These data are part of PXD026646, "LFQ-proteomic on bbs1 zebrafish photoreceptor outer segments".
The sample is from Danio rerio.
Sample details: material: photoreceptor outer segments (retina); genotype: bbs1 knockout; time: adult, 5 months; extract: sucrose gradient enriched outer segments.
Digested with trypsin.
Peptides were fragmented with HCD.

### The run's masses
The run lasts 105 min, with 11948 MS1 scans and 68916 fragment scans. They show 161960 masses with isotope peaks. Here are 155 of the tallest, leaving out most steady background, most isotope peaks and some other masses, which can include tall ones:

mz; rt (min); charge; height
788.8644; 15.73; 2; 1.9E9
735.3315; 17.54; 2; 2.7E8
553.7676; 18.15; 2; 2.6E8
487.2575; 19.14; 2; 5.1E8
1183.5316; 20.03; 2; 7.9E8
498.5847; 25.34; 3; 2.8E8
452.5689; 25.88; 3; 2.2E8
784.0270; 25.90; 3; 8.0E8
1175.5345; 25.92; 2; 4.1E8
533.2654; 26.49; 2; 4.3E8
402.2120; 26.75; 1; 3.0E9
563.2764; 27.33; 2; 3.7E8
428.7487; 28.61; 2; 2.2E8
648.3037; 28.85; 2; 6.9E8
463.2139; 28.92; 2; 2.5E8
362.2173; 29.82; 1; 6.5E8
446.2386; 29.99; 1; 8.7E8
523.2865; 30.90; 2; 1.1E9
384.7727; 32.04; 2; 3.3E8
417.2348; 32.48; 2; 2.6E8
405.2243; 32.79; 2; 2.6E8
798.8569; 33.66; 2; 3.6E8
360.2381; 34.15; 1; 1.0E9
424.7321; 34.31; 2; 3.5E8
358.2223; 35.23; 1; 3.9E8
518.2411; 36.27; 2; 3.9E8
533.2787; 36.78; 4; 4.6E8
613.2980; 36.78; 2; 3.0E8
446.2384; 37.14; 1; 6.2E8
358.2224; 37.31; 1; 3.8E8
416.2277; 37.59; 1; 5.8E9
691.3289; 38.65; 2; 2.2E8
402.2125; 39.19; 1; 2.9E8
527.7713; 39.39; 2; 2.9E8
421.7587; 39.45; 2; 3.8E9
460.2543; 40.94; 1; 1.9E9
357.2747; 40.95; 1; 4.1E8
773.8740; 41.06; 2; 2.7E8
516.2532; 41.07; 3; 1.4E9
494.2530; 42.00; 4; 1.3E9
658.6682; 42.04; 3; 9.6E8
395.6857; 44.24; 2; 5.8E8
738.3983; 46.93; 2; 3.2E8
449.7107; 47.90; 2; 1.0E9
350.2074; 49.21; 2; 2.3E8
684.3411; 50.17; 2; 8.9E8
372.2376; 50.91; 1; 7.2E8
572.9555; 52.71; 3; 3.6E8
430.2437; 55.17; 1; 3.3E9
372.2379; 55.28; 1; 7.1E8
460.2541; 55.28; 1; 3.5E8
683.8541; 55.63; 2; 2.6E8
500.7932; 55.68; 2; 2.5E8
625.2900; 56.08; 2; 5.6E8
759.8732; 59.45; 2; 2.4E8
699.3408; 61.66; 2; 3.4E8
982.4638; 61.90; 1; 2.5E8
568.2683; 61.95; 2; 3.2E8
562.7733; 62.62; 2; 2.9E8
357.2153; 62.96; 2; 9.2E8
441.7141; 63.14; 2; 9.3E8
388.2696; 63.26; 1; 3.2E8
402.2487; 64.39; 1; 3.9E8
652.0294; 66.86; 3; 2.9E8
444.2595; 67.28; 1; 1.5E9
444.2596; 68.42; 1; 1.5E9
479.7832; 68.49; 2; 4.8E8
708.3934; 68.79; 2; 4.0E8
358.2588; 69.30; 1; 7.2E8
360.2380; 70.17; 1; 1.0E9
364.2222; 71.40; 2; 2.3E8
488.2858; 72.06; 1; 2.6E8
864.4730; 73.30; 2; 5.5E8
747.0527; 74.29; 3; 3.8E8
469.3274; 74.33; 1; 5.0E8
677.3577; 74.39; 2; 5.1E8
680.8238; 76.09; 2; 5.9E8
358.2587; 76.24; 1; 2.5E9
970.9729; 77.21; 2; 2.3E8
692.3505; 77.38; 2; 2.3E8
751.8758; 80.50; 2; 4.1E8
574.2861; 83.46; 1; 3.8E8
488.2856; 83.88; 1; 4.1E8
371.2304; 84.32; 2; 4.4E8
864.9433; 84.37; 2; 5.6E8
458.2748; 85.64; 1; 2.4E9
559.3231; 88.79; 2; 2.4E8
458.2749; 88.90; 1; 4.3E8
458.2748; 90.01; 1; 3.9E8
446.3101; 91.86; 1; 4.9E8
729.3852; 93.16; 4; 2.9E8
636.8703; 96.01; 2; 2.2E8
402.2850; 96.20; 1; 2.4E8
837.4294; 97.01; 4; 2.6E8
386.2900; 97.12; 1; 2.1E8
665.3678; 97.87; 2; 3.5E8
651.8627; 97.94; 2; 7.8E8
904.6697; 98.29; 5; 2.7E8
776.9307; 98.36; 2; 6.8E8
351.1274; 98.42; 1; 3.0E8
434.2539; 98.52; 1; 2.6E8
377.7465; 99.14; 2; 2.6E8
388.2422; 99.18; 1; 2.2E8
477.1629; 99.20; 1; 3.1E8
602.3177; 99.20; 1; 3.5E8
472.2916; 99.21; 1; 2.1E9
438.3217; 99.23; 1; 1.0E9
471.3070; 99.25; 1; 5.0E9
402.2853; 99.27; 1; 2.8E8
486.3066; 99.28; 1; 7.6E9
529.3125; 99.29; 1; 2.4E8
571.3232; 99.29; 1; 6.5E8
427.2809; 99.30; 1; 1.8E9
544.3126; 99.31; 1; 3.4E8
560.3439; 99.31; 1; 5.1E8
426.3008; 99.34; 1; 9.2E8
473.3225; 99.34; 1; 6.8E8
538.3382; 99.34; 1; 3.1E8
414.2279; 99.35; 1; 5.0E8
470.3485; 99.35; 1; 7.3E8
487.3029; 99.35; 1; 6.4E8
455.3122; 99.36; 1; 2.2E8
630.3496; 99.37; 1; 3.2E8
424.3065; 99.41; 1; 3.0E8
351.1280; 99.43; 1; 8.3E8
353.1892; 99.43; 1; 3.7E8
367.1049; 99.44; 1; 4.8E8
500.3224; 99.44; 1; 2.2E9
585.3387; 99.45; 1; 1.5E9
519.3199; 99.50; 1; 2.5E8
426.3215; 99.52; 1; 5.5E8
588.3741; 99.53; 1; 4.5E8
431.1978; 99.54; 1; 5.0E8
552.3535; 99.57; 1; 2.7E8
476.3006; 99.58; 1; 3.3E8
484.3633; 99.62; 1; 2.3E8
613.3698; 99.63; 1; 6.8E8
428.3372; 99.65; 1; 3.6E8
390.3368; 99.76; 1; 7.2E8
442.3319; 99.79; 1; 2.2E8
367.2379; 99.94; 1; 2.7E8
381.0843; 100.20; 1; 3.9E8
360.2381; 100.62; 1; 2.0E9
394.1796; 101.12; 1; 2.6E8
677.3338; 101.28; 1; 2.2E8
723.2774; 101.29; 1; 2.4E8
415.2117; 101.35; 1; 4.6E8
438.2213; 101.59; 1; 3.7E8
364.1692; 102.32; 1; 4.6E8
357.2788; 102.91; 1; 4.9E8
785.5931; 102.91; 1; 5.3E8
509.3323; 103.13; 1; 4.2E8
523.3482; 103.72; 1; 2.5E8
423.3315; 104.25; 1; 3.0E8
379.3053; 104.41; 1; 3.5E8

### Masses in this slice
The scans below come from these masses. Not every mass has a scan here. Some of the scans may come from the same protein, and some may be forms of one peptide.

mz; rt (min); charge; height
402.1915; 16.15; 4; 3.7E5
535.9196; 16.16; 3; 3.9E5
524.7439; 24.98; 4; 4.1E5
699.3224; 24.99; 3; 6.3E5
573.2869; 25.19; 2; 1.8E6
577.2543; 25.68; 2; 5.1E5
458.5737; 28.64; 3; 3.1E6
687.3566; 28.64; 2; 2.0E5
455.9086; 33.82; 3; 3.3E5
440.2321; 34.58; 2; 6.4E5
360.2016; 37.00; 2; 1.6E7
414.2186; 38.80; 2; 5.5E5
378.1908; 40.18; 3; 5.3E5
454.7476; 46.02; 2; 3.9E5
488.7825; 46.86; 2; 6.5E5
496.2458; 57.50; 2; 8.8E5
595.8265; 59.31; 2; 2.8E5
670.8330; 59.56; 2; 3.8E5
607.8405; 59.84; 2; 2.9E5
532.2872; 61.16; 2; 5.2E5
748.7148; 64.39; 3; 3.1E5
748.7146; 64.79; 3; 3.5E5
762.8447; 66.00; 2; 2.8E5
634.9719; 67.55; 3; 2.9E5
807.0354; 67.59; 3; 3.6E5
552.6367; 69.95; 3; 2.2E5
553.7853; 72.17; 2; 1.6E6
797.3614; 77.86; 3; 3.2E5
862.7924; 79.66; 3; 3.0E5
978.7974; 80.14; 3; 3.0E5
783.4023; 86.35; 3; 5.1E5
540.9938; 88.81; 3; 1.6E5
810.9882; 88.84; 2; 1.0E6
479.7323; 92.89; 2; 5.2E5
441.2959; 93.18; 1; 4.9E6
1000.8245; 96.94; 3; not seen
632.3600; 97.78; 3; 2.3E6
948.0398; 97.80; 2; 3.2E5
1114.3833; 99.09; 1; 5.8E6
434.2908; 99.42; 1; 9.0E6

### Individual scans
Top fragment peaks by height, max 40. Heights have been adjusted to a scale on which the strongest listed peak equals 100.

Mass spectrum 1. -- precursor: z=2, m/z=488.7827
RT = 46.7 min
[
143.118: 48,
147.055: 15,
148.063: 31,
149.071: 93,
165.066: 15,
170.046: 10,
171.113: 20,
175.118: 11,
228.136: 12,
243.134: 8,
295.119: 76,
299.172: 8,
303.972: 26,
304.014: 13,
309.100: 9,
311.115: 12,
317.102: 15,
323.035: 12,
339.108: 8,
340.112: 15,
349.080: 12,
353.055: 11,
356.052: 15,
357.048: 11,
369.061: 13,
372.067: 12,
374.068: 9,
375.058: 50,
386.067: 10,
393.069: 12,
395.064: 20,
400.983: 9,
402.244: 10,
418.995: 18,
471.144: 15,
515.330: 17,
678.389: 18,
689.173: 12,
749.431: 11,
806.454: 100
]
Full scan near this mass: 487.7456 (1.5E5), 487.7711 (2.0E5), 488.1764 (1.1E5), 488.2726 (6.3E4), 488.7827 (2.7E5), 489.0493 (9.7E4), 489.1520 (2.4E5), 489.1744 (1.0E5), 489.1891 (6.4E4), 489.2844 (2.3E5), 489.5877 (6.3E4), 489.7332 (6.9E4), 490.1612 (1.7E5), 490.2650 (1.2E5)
Proposed sequence: GLGAVLYQR
Probability: 95%
Fragment annotation:
| m/z | ion |
|---|---|
| 143.118 | a2 |
| 171.113 | b2 |
| 175.118 | y1 |
| 228.136 | b3 |
| 299.172 | b4 |
| 678.389 | y5 |
| 749.431 | y6 |
| 806.454 | y7 |

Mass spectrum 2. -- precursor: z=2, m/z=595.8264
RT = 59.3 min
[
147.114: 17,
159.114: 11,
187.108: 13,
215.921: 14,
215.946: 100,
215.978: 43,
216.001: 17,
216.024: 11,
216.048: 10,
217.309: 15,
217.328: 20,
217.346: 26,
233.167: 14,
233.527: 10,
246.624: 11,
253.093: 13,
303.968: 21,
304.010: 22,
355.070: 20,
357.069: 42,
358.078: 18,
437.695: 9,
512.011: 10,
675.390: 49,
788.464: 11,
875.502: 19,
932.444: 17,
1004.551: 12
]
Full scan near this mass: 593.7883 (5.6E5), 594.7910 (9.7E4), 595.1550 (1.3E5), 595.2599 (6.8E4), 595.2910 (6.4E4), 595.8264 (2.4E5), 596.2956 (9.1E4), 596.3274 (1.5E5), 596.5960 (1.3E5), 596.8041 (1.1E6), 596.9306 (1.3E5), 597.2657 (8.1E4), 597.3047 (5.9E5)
Proposed sequence: VSESIGIMQVK
Probability: 99%
Fragment annotation:
| m/z | ion |
|---|---|
| 147.114 | y1 |
| 159.114 | a2 |
| 187.108 | b2 |
| 675.390 | y6 |
| 788.464 | y7 |
| 875.502 | y8 |
| 1004.551 | y9 |

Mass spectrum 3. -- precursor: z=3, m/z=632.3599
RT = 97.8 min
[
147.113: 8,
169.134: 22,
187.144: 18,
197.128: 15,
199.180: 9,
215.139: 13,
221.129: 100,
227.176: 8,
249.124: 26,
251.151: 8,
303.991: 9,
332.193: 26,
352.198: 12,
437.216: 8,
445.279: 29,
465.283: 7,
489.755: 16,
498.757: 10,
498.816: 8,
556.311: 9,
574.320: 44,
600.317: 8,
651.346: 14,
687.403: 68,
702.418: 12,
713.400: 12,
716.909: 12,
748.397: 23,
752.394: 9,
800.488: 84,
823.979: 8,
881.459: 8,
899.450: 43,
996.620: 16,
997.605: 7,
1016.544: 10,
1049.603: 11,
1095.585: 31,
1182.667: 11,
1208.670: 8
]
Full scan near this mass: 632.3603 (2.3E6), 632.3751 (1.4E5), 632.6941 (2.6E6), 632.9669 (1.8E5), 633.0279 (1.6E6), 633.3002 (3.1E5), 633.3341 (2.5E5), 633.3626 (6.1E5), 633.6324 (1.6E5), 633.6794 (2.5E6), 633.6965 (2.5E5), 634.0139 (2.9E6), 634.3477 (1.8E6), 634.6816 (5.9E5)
Proposed sequence: TFTIHLGEPVLLEIGQK
Probability: 99%
Fragment annotation:
| m/z | ion |
|---|---|
| 147.113 | y1 |
| 169.134 | internal PV-CO |
| 187.144 | internal TI-CO |
| 197.128 | internal PV |
| 199.180 | internal LL-CO |
| 215.139 | internal TI |
| 221.129 | a2 |
| 227.176 | internal LL |
| 249.124 | b2 |
| 251.151 | internal IH |
| 332.193 | y3 |
| 352.198 | internal TIH |
| 437.216 | internal HLGE |
| 445.279 | y4 |
| 465.283 | internal TIHL |
| 489.755 | b9-H2O++ |
| 498.757 | b9++ |
| 498.816 | y9++ |
| 556.311 | y5-H2O |
| 574.320 | y5 |
| 600.317 | b5 |
| 687.403 | y6 |
| 713.400 | b6 |
| 716.909 | y13++ |
| 800.488 | y7 |
| 823.979 | y15++ |
| 881.459 | b8-H2O |
| 996.620 | y9 |
| 1095.585 | b10 |
| 1182.667 | y11 |
| 1208.670 | b11 |

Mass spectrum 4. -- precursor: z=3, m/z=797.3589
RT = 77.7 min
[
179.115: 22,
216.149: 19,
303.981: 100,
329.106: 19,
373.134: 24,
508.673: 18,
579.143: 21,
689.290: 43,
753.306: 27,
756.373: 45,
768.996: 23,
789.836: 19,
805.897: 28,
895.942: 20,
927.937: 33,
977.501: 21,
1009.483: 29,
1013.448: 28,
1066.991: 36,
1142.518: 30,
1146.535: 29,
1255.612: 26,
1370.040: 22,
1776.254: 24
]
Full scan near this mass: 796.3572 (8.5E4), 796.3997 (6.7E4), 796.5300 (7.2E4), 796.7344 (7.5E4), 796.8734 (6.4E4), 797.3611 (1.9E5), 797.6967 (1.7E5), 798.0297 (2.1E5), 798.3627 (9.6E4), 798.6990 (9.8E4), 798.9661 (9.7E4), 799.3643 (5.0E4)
Proposed sequence: AGEDYDEVAGKLEFLNDETM(+15.99)K
Probability: 90%
Fragment annotation:
| m/z | ion |
|---|---|
| 373.134 | b4 |
| 753.306 | y6 |
| 756.373 | y13++ |
| 805.897 | y14++ |
| 895.942 | y16-CH4SO++ |
| 927.937 | y16++ |
| 1009.483 | y17++ |
| 1013.448 | y8 |
| 1066.991 | y18++ |
| 1142.518 | y9 |
| 1255.612 | y10 |

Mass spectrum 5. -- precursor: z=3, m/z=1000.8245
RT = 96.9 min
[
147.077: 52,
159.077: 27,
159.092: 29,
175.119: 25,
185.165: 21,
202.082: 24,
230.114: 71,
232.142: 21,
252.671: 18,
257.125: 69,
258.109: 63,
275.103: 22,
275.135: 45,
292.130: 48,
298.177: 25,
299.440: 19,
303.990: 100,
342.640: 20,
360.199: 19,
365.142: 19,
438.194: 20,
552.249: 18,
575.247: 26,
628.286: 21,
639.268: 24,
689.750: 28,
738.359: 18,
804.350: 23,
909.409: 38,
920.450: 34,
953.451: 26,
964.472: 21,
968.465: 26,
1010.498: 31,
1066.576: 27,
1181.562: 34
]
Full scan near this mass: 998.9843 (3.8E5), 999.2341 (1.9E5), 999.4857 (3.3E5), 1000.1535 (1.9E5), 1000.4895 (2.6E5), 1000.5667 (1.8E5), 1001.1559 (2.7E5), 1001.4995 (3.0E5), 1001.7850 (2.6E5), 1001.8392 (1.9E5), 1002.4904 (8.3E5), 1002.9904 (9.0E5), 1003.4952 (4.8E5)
Proposed sequence: TGAVGPISSLYFRDPDDNLIEVSNYQQ with an M+2 precursor
Probability: 90%
Fragment annotation:
| m/z | ion |
|---|---|
| 147.077 | y1 |
| 159.077 | b2 |
| 230.114 | b3 |
| 257.125 | y2-H2O |
| 258.109 | y2-NH3 |
| 275.135 | y2 |
| 298.177 | internal PIS |
| 438.194 | y3 |
| 552.249 | y4 |
| 639.268 | y5 |
| 953.451 | b18++ |

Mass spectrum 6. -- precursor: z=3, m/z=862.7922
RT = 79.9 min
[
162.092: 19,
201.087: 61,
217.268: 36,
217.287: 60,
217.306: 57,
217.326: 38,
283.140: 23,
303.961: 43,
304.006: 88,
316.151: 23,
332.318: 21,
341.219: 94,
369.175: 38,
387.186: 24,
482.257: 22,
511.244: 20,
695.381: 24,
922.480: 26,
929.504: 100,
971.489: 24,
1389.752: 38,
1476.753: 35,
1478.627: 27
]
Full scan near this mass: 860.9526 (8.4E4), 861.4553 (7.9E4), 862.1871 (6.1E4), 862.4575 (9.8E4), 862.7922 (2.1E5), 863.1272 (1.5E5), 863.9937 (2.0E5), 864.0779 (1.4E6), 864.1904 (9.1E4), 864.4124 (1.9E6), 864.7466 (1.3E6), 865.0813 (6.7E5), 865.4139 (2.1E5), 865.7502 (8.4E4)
Proposed sequence: AEVSILDPNAVSPGNSIIGSSHVPPK with an M+1 precursor
Probability: 60%
Fragment annotation:
| m/z | ion |
|---|---|
| 201.087 | b2 |
| 283.140 | internal PNA |
| 316.151 | internal EVS |
| 341.219 | y3 |
| 369.175 | b4-H2O |
| 387.186 | b4 |
| 482.257 | b5-H2O |
| 695.381 | y14++ |
| 929.504 | y19++ |
| 1389.752 | y14 |
| 1476.753 | y15 |

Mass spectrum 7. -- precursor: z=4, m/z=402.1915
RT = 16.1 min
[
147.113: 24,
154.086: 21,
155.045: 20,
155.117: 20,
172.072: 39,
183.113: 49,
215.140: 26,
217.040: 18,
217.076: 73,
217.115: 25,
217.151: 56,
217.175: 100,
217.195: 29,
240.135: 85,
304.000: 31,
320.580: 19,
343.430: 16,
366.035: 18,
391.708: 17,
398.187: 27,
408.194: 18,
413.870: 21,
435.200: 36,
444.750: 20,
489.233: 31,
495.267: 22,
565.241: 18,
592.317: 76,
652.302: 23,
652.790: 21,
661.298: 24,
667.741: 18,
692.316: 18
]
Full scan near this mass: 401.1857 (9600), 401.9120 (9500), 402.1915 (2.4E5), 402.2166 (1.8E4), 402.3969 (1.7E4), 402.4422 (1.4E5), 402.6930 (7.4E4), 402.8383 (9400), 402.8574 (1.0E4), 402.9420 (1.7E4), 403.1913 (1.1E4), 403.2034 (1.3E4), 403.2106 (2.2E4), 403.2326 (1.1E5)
Proposed sequence: GNIETNHTM(+15.99)PPNHK
Probability: 99%
Fragment annotation:
| m/z | ion |
|---|---|
| 147.113 | y1 |
| 155.045 | b2-NH3 |
| 172.072 | b2 |
| 398.187 | y10+++ |
| 489.233 | y8++ |
| 495.267 | y4 |
| 592.317 | y5 |
| 652.790 | b12-H2O++ |
| 661.298 | y11++ |

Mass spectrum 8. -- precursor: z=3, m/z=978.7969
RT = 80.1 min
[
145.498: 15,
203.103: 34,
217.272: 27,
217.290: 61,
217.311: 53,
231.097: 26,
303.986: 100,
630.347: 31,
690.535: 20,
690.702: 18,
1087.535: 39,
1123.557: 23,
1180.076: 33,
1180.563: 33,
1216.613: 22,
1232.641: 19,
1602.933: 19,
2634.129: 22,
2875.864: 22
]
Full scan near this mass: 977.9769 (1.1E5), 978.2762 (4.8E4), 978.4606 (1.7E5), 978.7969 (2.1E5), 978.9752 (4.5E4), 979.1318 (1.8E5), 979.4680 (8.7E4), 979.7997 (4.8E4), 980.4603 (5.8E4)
Proposed sequence: TEDGTANAGSDYEFAEGTLVFKPGETVK with an M+1 precursor
Probability: 60%
Fragment annotation:
| m/z | ion |
|---|---|
| 203.103 | a2 |
| 231.097 | b2 |
| 630.347 | y6 |
| 1087.535 | y20++ |
| 1180.076 | y22++ |

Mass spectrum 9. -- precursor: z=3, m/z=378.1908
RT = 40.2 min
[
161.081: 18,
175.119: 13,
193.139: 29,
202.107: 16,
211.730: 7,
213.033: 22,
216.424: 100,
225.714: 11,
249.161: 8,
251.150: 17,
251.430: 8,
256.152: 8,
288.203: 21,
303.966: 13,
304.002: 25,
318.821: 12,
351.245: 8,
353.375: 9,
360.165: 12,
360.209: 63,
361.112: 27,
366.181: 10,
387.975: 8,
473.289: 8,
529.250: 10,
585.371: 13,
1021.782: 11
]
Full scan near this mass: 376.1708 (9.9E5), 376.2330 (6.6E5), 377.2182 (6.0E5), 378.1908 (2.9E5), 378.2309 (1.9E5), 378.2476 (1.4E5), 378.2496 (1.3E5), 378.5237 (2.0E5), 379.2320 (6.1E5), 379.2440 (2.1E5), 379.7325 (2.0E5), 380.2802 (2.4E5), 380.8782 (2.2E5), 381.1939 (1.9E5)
Proposed sequence: LHDYANMIR
Probability: 85%
Fragment annotation:
| m/z | ion |
|---|---|
| 175.119 | y1 |
| 251.150 | b2 |
| 288.203 | y2 |
| 366.181 | b3 |
| 529.250 | b4 |

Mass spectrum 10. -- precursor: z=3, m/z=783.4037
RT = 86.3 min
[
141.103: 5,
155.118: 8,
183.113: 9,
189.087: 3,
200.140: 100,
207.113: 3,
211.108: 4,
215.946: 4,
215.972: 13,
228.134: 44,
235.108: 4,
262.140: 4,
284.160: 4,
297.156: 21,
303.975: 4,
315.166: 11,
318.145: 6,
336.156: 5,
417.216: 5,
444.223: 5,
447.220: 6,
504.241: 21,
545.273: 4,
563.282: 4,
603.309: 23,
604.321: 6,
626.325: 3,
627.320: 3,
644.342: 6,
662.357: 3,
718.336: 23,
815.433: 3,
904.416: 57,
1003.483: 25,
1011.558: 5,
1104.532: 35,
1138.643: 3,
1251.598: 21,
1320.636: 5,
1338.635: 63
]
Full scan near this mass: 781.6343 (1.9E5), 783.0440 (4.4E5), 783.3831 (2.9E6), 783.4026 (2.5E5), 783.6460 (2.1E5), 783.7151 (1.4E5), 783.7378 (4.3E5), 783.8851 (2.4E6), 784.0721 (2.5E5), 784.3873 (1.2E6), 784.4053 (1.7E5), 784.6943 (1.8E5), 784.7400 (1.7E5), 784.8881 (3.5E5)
Proposed sequence: STLDNTSTVQYAANIHQLLMK
Probability: 60%
Fragment annotation:
| m/z | ion |
|---|---|
| 189.087 | b2 |
| 284.160 | b3-H2O |
| 815.433 | y14++ |
| 1138.643 | y10 |

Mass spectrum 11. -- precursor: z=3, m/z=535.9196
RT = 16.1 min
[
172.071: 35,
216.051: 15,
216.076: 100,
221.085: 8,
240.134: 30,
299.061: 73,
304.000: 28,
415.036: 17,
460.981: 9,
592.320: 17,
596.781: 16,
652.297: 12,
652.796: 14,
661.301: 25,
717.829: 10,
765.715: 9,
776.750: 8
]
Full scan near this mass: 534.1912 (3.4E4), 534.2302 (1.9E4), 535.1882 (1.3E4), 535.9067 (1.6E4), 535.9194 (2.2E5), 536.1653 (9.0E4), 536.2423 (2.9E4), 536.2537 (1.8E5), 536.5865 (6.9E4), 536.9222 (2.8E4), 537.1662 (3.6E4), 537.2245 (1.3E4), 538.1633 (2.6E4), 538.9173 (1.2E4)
Same neutral mass as scan 7, in a different charge state and at about the same time. Recurring here: scan 7's b2, y5 and y11++.
Proposed sequence: GNIETNHTM(+15.99)PPNHK
Probability: 90%
Fragment annotation:
| m/z | ion |
|---|---|
| 172.071 | b2 |
| 592.320 | y5 |
| 596.781 | y10++ |
| 652.297 | y11-H2O++ |
| 652.796 | y11-H2O++ isotope |
| 661.301 | y11++ |

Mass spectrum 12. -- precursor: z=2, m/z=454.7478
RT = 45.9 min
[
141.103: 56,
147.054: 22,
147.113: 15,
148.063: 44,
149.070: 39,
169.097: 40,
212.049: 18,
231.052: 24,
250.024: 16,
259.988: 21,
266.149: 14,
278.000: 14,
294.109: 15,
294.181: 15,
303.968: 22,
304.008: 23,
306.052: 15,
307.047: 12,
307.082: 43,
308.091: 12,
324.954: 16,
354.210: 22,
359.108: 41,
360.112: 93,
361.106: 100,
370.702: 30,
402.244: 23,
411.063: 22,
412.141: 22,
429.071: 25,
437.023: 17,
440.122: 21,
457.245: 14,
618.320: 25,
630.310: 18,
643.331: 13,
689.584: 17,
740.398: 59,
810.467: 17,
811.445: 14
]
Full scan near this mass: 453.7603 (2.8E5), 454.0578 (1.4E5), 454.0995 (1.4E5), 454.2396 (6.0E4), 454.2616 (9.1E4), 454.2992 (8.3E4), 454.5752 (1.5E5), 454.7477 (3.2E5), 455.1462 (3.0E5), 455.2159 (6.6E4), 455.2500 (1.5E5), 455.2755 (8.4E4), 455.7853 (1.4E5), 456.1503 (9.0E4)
Proposed sequence: PAPSVYFK
Probability: 99%
Fragment annotation:
| m/z | ion |
|---|---|
| 141.103 | a2 |
| 147.113 | y1 |
| 169.097 | b2 |
| 266.149 | b3 |
| 294.181 | y2 |
| 370.702 | y6++ |
| 457.245 | y3 |
| 740.398 | y6 |

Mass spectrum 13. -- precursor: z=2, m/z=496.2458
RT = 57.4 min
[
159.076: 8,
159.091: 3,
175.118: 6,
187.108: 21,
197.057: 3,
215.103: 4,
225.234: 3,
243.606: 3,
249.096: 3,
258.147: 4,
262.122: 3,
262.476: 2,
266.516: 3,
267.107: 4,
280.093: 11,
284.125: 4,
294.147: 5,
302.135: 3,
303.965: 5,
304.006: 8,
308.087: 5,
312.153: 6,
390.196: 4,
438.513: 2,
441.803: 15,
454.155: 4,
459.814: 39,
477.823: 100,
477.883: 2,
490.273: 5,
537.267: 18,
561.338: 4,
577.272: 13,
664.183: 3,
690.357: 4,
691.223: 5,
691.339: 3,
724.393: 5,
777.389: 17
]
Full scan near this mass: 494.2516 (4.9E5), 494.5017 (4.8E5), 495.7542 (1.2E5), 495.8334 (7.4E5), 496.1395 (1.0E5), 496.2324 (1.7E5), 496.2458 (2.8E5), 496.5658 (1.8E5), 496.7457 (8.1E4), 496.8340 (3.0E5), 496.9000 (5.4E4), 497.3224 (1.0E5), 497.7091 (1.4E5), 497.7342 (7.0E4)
Proposed sequence: DVSLWSER
Probability: 95%
Fragment annotation:
| m/z | ion |
|---|---|
| 159.091 | immonium W |
| 175.118 | y1 |
| 187.108 | a2 |
| 215.103 | b2 |
| 284.125 | b3-H2O |
| 302.135 | b3 |
| 577.272 | y4 |
| 690.357 | y5 |
| 777.389 | y6 |

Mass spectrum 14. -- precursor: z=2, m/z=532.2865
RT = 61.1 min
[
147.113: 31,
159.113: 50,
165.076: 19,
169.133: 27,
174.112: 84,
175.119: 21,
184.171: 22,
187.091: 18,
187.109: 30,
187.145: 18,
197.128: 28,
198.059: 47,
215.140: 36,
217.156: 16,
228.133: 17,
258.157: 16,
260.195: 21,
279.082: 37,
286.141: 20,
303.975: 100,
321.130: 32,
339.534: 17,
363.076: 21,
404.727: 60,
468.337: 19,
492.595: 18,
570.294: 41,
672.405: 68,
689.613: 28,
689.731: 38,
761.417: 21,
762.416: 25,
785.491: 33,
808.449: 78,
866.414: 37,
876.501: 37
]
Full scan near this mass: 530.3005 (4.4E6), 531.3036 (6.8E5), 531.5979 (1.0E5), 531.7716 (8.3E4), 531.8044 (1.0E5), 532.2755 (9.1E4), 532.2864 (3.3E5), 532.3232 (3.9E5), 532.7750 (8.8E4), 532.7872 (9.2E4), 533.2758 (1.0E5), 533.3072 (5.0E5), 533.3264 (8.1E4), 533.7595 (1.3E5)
Proposed sequence: MM(+15.99)IGAGNILK
Probability: 30%
Alternatives: M(+15.99)MIGAGNILK 30%
Fragment annotation (top candidate):
| m/z | ion |
|---|---|
| 147.113 | y1 |
| 260.195 | y2 |
| 279.082 | b2 |
| 672.405 | y7 |
| 785.491 | y8 |

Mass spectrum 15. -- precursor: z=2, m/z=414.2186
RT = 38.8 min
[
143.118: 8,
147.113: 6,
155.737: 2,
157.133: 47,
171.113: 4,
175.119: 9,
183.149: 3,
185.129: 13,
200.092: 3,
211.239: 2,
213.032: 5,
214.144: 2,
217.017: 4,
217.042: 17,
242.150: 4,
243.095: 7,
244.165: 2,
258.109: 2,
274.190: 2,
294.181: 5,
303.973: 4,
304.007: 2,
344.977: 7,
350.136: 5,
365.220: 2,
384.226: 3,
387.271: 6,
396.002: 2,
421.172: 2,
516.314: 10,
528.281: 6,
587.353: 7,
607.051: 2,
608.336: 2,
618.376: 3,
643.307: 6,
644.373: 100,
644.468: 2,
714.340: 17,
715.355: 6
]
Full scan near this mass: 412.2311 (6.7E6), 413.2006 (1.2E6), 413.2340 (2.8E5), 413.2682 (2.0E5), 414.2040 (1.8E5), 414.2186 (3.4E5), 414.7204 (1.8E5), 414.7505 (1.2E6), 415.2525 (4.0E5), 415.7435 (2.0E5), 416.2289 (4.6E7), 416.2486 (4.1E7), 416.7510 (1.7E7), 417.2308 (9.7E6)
Proposed sequence: IADYAFK
Probability: 99%
Fragment annotation:
| m/z | ion |
|---|---|
| 147.113 | y1 |
| 157.133 | a2 |
| 185.129 | b2 |
| 294.181 | y2 |
| 350.136 | internal ADY |
| 365.220 | y3 |
| 421.172 | internal ADYA |
| 528.281 | y4 |
| 643.307 | y5 |
| 714.340 | y6 |

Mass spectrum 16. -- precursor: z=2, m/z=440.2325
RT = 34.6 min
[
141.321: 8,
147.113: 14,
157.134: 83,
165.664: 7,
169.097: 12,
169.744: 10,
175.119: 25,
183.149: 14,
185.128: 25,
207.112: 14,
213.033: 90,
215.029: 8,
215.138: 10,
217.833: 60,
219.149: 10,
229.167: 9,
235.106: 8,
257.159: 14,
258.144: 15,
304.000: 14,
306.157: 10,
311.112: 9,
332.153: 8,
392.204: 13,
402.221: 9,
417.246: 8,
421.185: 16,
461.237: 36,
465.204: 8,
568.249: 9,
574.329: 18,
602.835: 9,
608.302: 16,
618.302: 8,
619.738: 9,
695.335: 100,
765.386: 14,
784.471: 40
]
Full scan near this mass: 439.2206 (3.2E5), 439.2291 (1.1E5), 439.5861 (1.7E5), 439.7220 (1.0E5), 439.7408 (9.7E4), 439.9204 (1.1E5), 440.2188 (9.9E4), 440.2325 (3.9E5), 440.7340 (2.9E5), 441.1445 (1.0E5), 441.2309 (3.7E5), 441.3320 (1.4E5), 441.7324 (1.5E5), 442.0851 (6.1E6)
Proposed sequence: ALSFGEQK
Probability: 85%
Fragment annotation:
| m/z | ion |
|---|---|
| 147.113 | y1 |
| 157.134 | a2 |
| 185.128 | b2 |
| 257.159 | y2-H2O |
| 258.144 | y2-NH3 |
| 461.237 | y4 |
| 608.302 | y5 |
| 695.335 | y6 |

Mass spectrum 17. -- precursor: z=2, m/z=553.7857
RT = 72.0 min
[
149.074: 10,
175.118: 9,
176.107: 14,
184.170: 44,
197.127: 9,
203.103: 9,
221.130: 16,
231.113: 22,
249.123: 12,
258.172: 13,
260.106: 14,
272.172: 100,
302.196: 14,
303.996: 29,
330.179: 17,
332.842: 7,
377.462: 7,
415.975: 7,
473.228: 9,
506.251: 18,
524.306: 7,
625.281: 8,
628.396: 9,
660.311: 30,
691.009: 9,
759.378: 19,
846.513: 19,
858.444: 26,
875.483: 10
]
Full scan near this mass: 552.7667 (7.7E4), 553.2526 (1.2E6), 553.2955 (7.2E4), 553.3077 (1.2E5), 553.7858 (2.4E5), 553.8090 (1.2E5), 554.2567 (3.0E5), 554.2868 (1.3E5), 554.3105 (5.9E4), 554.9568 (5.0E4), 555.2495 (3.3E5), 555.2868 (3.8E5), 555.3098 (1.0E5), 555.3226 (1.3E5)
Proposed sequence: FTVVSWDPR
Probability: 99%
Fragment annotation:
| m/z | ion |
|---|---|
| 175.118 | y1 |
| 221.130 | a2 |
| 231.113 | b2-H2O |
| 249.123 | b2 |
| 272.172 | y2 |
| 330.179 | b3-H2O |
| 660.311 | y5 |
| 759.378 | y6 |
| 858.444 | y7 |

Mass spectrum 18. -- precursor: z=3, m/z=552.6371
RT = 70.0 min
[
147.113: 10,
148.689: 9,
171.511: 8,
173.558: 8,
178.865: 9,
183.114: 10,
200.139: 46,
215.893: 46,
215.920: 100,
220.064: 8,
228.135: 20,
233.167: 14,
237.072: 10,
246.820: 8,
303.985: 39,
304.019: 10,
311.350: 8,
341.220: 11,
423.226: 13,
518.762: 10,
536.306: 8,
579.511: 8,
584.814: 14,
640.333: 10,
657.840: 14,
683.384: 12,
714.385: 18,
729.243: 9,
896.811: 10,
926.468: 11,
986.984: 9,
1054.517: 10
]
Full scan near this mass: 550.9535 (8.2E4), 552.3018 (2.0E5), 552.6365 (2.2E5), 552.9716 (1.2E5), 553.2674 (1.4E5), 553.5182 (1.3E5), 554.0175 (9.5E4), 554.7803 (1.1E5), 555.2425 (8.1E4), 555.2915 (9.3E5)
Proposed sequence: NLLFLQQDHANTLK with an M+1 precursor
Probability: 90%
Fragment annotation:
| m/z | ion |
|---|---|
| 147.113 | y1 |
| 200.139 | a2 |
| 228.135 | b2 |
| 341.220 | b3 |
| 518.762 | y9-H2O++ |
| 657.840 | y11++ |
| 683.384 | y6 |
| 714.385 | y12++ |
| 926.468 | y8 |
| 1054.517 | y9 |

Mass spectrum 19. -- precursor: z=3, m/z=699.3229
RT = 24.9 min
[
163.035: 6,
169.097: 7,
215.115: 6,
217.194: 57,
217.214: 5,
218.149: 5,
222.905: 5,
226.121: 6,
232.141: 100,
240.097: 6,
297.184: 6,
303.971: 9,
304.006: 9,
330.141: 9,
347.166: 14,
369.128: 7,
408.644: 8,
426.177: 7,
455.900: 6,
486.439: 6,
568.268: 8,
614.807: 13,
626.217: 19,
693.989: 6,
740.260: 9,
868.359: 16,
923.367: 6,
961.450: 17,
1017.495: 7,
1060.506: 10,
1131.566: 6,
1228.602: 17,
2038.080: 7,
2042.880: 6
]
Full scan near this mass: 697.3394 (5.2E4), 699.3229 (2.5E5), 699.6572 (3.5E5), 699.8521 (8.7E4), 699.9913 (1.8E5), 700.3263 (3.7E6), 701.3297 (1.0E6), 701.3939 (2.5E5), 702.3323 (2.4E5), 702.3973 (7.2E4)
Proposed sequence: HGDSNDNKPAVGAEEEEVAK
Probability: 90%
Fragment annotation:
| m/z | ion |
|---|---|
| 218.149 | y2 |
| 568.268 | b11++ |
| 614.807 | y12++ |
| 626.217 | b6 |
| 740.260 | b7 |
| 868.359 | b8 |
| 961.450 | y9 |
| 1060.506 | y10 |
| 1131.566 | y11 |
| 1228.602 | y12 |

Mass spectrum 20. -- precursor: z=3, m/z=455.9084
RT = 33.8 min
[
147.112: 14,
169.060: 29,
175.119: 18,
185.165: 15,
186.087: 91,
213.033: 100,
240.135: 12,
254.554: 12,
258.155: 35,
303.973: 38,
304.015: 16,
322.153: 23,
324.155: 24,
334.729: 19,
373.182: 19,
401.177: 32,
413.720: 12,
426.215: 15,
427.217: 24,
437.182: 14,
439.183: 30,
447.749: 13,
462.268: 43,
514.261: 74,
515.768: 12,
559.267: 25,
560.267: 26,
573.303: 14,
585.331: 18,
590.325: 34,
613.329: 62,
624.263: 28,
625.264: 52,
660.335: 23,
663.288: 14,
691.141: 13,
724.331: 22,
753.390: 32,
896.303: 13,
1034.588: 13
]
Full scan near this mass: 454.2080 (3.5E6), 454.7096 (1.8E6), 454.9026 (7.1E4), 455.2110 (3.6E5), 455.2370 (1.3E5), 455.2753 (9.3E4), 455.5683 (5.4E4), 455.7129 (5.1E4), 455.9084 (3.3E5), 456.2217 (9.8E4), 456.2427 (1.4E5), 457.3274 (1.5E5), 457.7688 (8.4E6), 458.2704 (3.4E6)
Proposed sequence: REDLVYQSTVR
Probability: 99%
Fragment annotation:
| m/z | ion |
|---|---|
| 175.119 | y1 |
| 258.155 | a2 |
| 373.182 | a3 |
| 401.177 | b3 |
| 462.268 | y4 |
| 514.261 | b4 |
| 573.303 | y5-NH3 |
| 585.331 | a5 |
| 590.325 | y5 |
| 613.329 | b5 |
| 753.390 | y6 |

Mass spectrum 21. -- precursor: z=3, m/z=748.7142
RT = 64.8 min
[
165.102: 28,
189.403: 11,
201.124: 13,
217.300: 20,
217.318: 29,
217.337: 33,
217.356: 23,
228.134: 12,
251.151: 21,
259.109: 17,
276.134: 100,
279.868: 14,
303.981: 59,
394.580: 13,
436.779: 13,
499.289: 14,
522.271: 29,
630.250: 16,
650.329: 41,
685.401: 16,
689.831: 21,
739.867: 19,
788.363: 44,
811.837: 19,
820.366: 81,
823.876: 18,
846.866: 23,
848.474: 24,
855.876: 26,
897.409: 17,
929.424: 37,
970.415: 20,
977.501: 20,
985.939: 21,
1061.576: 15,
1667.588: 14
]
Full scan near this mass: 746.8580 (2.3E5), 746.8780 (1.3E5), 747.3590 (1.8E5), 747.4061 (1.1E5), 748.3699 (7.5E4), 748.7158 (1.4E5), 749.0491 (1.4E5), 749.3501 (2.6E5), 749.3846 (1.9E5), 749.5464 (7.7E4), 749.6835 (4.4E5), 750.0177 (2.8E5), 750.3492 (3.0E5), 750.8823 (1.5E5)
Proposed sequence: LHTVDIGGQGTTSEVVQSIM(+15.99)R
Probability: 90%
Fragment annotation:
| m/z | ion |
|---|---|
| 251.151 | b2 |
| 522.271 | y4 |
| 650.329 | y5 |
| 685.401 | y6-CH4SO |
| 689.831 | b14-H2O++ |
| 739.867 | b15-NH3++ |
| 848.474 | y7 |
| 977.501 | y8 |

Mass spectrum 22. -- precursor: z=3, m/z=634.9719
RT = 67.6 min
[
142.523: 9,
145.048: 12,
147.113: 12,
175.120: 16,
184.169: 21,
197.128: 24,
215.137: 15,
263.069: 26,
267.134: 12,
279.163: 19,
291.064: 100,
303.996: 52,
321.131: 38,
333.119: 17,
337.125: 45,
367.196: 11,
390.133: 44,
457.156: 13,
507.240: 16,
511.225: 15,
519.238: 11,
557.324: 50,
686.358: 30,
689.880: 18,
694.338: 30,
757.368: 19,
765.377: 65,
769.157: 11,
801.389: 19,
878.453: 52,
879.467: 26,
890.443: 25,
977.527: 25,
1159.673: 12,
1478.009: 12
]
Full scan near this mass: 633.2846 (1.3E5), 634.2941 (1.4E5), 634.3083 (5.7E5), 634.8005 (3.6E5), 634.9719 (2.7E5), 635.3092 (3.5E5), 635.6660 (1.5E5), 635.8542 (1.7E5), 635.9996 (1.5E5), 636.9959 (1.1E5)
Proposed sequence: GVVPHDIGDPDDEPWVR
Probability: 90%
Fragment annotation:
| m/z | ion |
|---|---|
| 175.120 | y1 |
| 279.163 | y4++ |
| 507.240 | y8++ |
| 557.324 | y4 |
| 686.358 | y5 |
| 801.389 | y6 |
| 890.443 | b9 |

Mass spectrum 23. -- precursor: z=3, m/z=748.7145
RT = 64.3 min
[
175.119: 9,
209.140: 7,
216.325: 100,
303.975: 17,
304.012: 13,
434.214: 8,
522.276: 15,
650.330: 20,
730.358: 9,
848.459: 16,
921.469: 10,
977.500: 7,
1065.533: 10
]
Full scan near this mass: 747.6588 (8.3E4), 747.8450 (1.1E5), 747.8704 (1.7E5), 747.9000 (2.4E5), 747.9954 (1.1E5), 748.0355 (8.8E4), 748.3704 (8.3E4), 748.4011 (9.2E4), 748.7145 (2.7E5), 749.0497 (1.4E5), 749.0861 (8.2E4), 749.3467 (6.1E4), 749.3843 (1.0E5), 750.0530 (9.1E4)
Same precursor as scan 21. Shared peaks include scan 21's y4, y5, y7 and y8.
Proposed sequence: LHTVDIGGQGTTSEVVQSIM(+15.99)R
Probability: 90%
Fragment annotation:
| m/z | ion |
|---|---|
| 175.119 | y1 |
| 522.276 | y4 |
| 650.330 | y5 |
| 848.459 | y7 |
| 921.469 | b9 |
| 977.500 | y8 |

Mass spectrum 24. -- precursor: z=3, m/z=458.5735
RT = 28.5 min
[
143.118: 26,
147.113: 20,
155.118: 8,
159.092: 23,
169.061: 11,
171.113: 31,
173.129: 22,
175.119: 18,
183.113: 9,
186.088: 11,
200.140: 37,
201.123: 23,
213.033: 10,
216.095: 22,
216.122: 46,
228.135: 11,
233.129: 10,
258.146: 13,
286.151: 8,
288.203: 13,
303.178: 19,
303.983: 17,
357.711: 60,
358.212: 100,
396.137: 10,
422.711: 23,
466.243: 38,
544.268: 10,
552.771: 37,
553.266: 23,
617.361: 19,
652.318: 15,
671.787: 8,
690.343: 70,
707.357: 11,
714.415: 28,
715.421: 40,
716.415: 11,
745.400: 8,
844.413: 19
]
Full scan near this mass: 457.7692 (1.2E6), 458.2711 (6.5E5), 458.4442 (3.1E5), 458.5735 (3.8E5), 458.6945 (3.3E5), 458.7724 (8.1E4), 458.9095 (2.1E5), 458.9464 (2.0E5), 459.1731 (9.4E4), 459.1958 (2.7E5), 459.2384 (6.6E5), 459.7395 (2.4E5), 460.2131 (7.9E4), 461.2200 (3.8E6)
Proposed sequence: VAVPYHTTEGTAK
Probability: 90%
Fragment annotation:
| m/z | ion |
|---|---|
| 143.118 | a2 |
| 147.113 | y1 |
| 171.113 | b2 |
| 200.140 | y2-H2O |
| 201.123 | y2-NH3 |
| 358.212 | y4-H2O |
| 422.711 | y8++ |
| 552.771 | y10++ |
| 707.357 | y7 |
| 844.413 | y8 |

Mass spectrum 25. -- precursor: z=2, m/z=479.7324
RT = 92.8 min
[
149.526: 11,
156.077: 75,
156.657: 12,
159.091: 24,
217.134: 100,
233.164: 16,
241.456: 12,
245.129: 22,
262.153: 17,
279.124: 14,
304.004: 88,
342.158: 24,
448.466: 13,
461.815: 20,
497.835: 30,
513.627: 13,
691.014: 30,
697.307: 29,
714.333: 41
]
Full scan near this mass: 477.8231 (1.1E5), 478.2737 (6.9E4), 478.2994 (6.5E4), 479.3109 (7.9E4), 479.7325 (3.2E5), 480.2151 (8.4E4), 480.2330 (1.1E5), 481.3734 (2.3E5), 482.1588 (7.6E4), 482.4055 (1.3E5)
Proposed sequence: no confident match

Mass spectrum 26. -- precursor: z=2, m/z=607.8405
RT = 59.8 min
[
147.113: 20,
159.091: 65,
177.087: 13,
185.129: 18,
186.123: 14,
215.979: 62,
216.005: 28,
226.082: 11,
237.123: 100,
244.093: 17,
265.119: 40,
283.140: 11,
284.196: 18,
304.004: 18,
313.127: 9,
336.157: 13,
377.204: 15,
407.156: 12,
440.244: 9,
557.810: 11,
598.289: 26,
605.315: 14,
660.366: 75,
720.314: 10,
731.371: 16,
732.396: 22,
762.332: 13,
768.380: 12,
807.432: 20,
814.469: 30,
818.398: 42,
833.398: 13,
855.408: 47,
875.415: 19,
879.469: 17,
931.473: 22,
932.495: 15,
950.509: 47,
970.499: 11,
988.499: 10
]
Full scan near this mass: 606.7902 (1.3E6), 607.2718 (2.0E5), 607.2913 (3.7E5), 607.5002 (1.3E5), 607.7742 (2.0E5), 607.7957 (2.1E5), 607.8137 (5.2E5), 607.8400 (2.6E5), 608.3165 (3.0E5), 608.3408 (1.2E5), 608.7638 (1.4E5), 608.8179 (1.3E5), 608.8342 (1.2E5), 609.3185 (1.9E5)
Proposed sequence: LAVLSGELEQR
Probability: 90%
Fragment annotation:
| m/z | ion |
|---|---|
| 185.129 | b2 |
| 284.196 | b3 |
| 731.371 | y6 |
| 818.398 | y7 |
| 931.473 | y8 |

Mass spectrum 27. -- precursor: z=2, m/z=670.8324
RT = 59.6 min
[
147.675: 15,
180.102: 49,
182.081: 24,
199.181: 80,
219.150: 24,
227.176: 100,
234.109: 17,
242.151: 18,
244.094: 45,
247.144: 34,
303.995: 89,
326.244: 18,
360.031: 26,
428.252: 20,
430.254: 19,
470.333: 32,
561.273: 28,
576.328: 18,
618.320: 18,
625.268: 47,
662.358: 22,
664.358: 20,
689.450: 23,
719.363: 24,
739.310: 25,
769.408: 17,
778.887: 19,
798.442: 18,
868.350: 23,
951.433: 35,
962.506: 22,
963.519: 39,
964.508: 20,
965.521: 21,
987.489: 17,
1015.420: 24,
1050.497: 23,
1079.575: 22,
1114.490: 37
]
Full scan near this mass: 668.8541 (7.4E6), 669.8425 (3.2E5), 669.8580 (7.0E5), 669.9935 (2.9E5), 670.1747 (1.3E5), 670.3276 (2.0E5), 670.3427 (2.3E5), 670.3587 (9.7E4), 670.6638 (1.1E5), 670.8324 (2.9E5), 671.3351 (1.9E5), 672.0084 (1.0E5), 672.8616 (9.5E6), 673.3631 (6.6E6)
Proposed sequence: LIVFENPSM(+15.99)M(+15.99)K
Probability: 99%
Fragment annotation:
| m/z | ion |
|---|---|
| 199.181 | a2 |
| 227.176 | b2 |
| 326.244 | b3 |
| 561.273 | y5-CH4SO |
| 625.268 | y5 |
| 739.310 | y6 |
| 868.350 | y7 |
| 1015.420 | y8 |
| 1050.497 | y9-CH4SO |
| 1114.490 | y9 |

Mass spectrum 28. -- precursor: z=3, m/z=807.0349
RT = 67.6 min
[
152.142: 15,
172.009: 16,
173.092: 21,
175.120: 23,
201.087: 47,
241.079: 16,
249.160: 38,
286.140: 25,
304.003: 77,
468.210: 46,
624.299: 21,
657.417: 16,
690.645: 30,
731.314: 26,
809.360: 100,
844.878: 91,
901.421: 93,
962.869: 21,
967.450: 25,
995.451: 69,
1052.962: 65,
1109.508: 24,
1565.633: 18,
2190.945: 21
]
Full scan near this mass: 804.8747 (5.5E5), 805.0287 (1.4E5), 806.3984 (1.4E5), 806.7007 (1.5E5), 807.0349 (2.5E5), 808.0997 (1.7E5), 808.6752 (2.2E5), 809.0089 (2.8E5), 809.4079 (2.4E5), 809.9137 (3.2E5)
Proposed sequence: EALDGMLAGVEEGGGGGEEEEARR with an M+1 precursor
Probability: 90%
Fragment annotation:
| m/z | ion |
|---|---|
| 173.092 | a2 |
| 175.120 | y1 |
| 201.087 | b2 |
| 286.140 | internal LDG |
| 468.210 | b5-H2O |
| 731.314 | y14++ |
| 809.360 | y16++ |
| 844.878 | y17++ |
| 901.421 | y18++ |
| 995.451 | y20++ |
| 1052.962 | y21++ |
| 1109.508 | y22++ |

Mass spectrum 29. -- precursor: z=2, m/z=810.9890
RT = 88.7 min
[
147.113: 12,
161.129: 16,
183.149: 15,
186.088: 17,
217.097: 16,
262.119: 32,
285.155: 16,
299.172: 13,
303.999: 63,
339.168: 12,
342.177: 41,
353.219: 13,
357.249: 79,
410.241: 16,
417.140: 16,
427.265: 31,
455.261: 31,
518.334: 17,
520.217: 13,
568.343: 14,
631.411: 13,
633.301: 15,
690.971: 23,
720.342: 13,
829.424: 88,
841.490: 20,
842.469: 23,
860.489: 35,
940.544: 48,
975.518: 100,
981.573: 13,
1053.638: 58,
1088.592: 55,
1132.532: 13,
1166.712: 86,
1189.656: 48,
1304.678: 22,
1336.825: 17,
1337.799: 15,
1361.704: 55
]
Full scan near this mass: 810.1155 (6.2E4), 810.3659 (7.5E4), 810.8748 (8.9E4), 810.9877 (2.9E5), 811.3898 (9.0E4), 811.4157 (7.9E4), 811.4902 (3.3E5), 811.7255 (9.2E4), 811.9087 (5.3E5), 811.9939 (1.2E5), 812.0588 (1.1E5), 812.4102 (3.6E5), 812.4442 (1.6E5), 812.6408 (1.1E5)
Proposed sequence: GVQGIIIVNAEGIPIK
Probability: 99%
Fragment annotation:
| m/z | ion |
|---|---|
| 147.113 | y1 |
| 285.155 | b3 |
| 299.172 | internal QGI |
| 342.177 | b4 |
| 357.249 | y3 |
| 427.265 | a5 |
| 455.261 | b5 |
| 568.343 | b6 |
| 841.490 | y8 |
| 940.544 | y9 |
| 1053.638 | y10 |
| 1166.712 | y11 |
| 1336.825 | y13 |

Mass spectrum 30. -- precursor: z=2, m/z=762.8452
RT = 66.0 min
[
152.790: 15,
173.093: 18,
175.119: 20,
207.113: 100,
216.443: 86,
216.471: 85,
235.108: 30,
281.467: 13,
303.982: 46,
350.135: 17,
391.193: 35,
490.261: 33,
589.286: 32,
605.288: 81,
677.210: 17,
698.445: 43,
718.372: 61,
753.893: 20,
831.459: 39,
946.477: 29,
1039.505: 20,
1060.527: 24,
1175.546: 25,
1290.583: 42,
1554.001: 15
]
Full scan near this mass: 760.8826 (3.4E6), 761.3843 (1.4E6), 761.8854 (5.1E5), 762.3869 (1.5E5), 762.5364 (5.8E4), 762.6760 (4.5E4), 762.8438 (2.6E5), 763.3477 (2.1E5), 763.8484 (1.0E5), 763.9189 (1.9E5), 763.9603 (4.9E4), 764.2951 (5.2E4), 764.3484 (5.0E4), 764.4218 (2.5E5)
Proposed sequence: SFDDNDLIDVSER
Probability: 99%
Fragment annotation:
| m/z | ion |
|---|---|
| 175.119 | y1 |
| 207.113 | a2 |
| 235.108 | b2 |
| 350.135 | b3 |
| 391.193 | y3 |
| 490.261 | y4 |
| 605.288 | y5 |
| 677.210 | b6-NH3 |
| 718.372 | y6 |
| 831.459 | y7 |
| 946.477 | y8 |
| 1060.527 | y9 |
| 1175.546 | y10 |
| 1290.583 | y11 |

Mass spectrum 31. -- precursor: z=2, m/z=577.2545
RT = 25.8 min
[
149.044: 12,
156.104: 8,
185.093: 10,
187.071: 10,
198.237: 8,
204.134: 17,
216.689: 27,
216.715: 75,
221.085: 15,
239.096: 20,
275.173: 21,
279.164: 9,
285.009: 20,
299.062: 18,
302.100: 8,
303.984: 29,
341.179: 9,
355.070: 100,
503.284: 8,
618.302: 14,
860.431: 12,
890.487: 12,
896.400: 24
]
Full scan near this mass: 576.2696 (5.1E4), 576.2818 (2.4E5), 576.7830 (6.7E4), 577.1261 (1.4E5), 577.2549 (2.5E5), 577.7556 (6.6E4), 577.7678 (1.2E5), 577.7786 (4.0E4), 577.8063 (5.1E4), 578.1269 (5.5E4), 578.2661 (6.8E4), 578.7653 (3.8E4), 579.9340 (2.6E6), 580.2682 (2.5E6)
Proposed sequence: AGEDYDEVAGK
Probability: 99%
Fragment annotation:
| m/z | ion |
|---|---|
| 204.134 | y2 |
| 275.173 | y3 |
| 503.284 | y5 |
| 618.302 | y6 |
| 896.400 | y8 |

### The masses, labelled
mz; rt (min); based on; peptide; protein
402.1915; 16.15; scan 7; GNIETNHTM(+15.99)PPNHK; idh3g
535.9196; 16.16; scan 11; GNIETNHTM(+15.99)PPNHK; idh3g
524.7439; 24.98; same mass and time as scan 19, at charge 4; HGDSNDNKPAVGAEEEEVAK; slc8a4a
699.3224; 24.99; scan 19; HGDSNDNKPAVGAEEEEVAK; slc8a4a
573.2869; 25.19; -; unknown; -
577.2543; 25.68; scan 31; AGEDYDEVAGK; slc8a4a
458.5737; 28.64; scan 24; VAVPYHTTEGTAK; slc8a4a
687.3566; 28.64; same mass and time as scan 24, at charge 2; VAVPYHTTEGTAK; slc8a4a
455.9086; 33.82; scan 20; REDLVYQSTVR; igsf21a
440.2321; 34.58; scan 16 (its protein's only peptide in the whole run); ALSFGEQK; glod5 (rests on one peptide)
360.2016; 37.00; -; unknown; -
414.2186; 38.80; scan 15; IADYAFK; idh3g
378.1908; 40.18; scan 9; LHDYANMIR; idh3g
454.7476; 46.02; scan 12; PAPSVYFK; igsf21a
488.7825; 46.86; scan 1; GLGAVLYQR; Uncharacterized protein (A0AC58JPS3)
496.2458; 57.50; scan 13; DVSLWSER; bphl
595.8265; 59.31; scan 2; VSESIGIMQVK; a variant or close relative of slc8a4a
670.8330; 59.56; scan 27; LIVFENPSM(+15.99)M(+15.99)K; igsf21a
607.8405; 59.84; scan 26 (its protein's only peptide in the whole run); LAVLSGELEQR; ccdc92 (rests on one peptide)
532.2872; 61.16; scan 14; MM(+15.99)IGAGNILK (only a guess); slc8a4a, if the peptide is right
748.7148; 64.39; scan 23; LHTVDIGGQGTTSEVVQSIM(+15.99)R; idh3g
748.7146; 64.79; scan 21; LHTVDIGGQGTTSEVVQSIM(+15.99)R; idh3g
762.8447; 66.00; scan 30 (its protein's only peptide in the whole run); SFDDNDLIDVSER; cd99 (rests on one peptide)
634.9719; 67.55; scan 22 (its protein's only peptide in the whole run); GVVPHDIGDPDDEPWVR; gba2 (rests on one peptide)
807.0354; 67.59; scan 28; EALDGMLAGVEEGGGGGEEEEARR with an M+1 precursor; slc8a4a
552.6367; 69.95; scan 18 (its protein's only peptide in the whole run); NLLFLQQDHANTLK with an M+1 precursor; ccdc92 (rests on one peptide)
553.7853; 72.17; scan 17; FTVVSWDPR; bphl
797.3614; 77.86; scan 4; AGEDYDEVAGKLEFLNDETM(+15.99)K; slc8a4a
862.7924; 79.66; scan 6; AEVSILDPNAVSPGNSIIGSSHVPPK with an M+1 precursor (uncertain); slc8a4a, if the peptide is right
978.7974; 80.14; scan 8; TEDGTANAGSDYEFAEGTLVFKPGETVK with an M+1 precursor (uncertain); slc8a4a, if the peptide is right
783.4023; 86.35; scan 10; STLDNTSTVQYAANIHQLLMK (uncertain); dynlrb1, if the peptide is right
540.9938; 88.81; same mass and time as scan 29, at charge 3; GVQGIIIVNAEGIPIK; dynlrb1
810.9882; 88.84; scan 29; GVQGIIIVNAEGIPIK; dynlrb1
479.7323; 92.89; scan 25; unknown; -
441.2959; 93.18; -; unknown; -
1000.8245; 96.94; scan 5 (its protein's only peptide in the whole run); TGAVGPISSLYFRDPDDNLIEVSNYQQ with an M+2 precursor; glod5 (rests on one peptide)
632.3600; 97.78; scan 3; TFTIHLGEPVLLEIGQK; slc8a4a
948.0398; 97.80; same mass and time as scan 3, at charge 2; TFTIHLGEPVLLEIGQK; slc8a4a
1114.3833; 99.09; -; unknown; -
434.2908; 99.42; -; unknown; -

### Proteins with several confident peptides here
- Scans 2, 3, 4, 19, 24, 28 and 31: 7 peptides of Solute carrier family 8 member 4a isoform X1 (slc8a4a, A0A8M3B4U8) or of its close relatives. Scans 6, 8 and 14 may belong here too.
- Scans 5 and 16: 2 peptides of Glyoxalase domain-containing protein 5 (glod5, Q502D1). These scans cover residues 76-83 and 137-163 of its 163 residues.
- Scans 7, 9, 11, 15, 21 and 23: 4 peptides of Isocitrate dehydrogenase [NAD] subunit, mitochondrial (idh3g, F1QZA4). These scans cover residues 114-127, 198-204, 339-347 and 359-379 of its 391 residues.
- Scans 12, 20 and 27: 3 peptides of Immunoglobulin superfamily member 21 (igsf21a, Q498W1). These scans cover residues 88-98, 173-180 and 431-441 of its 472 residues.
- Scans 13 and 17: 2 peptides of Biphenyl hydrolase like (bphl, A0A0G2KLD8). These scans cover residues 74-82 and 166-173 of its 277 residues.
- Scans 18 and 26: 2 peptides of Coiled-coil domain-containing protein 92 isoform X1 (ccdc92, A0AC58G838). These scans cover residues 18-31 and 126-136 of its 349 residues.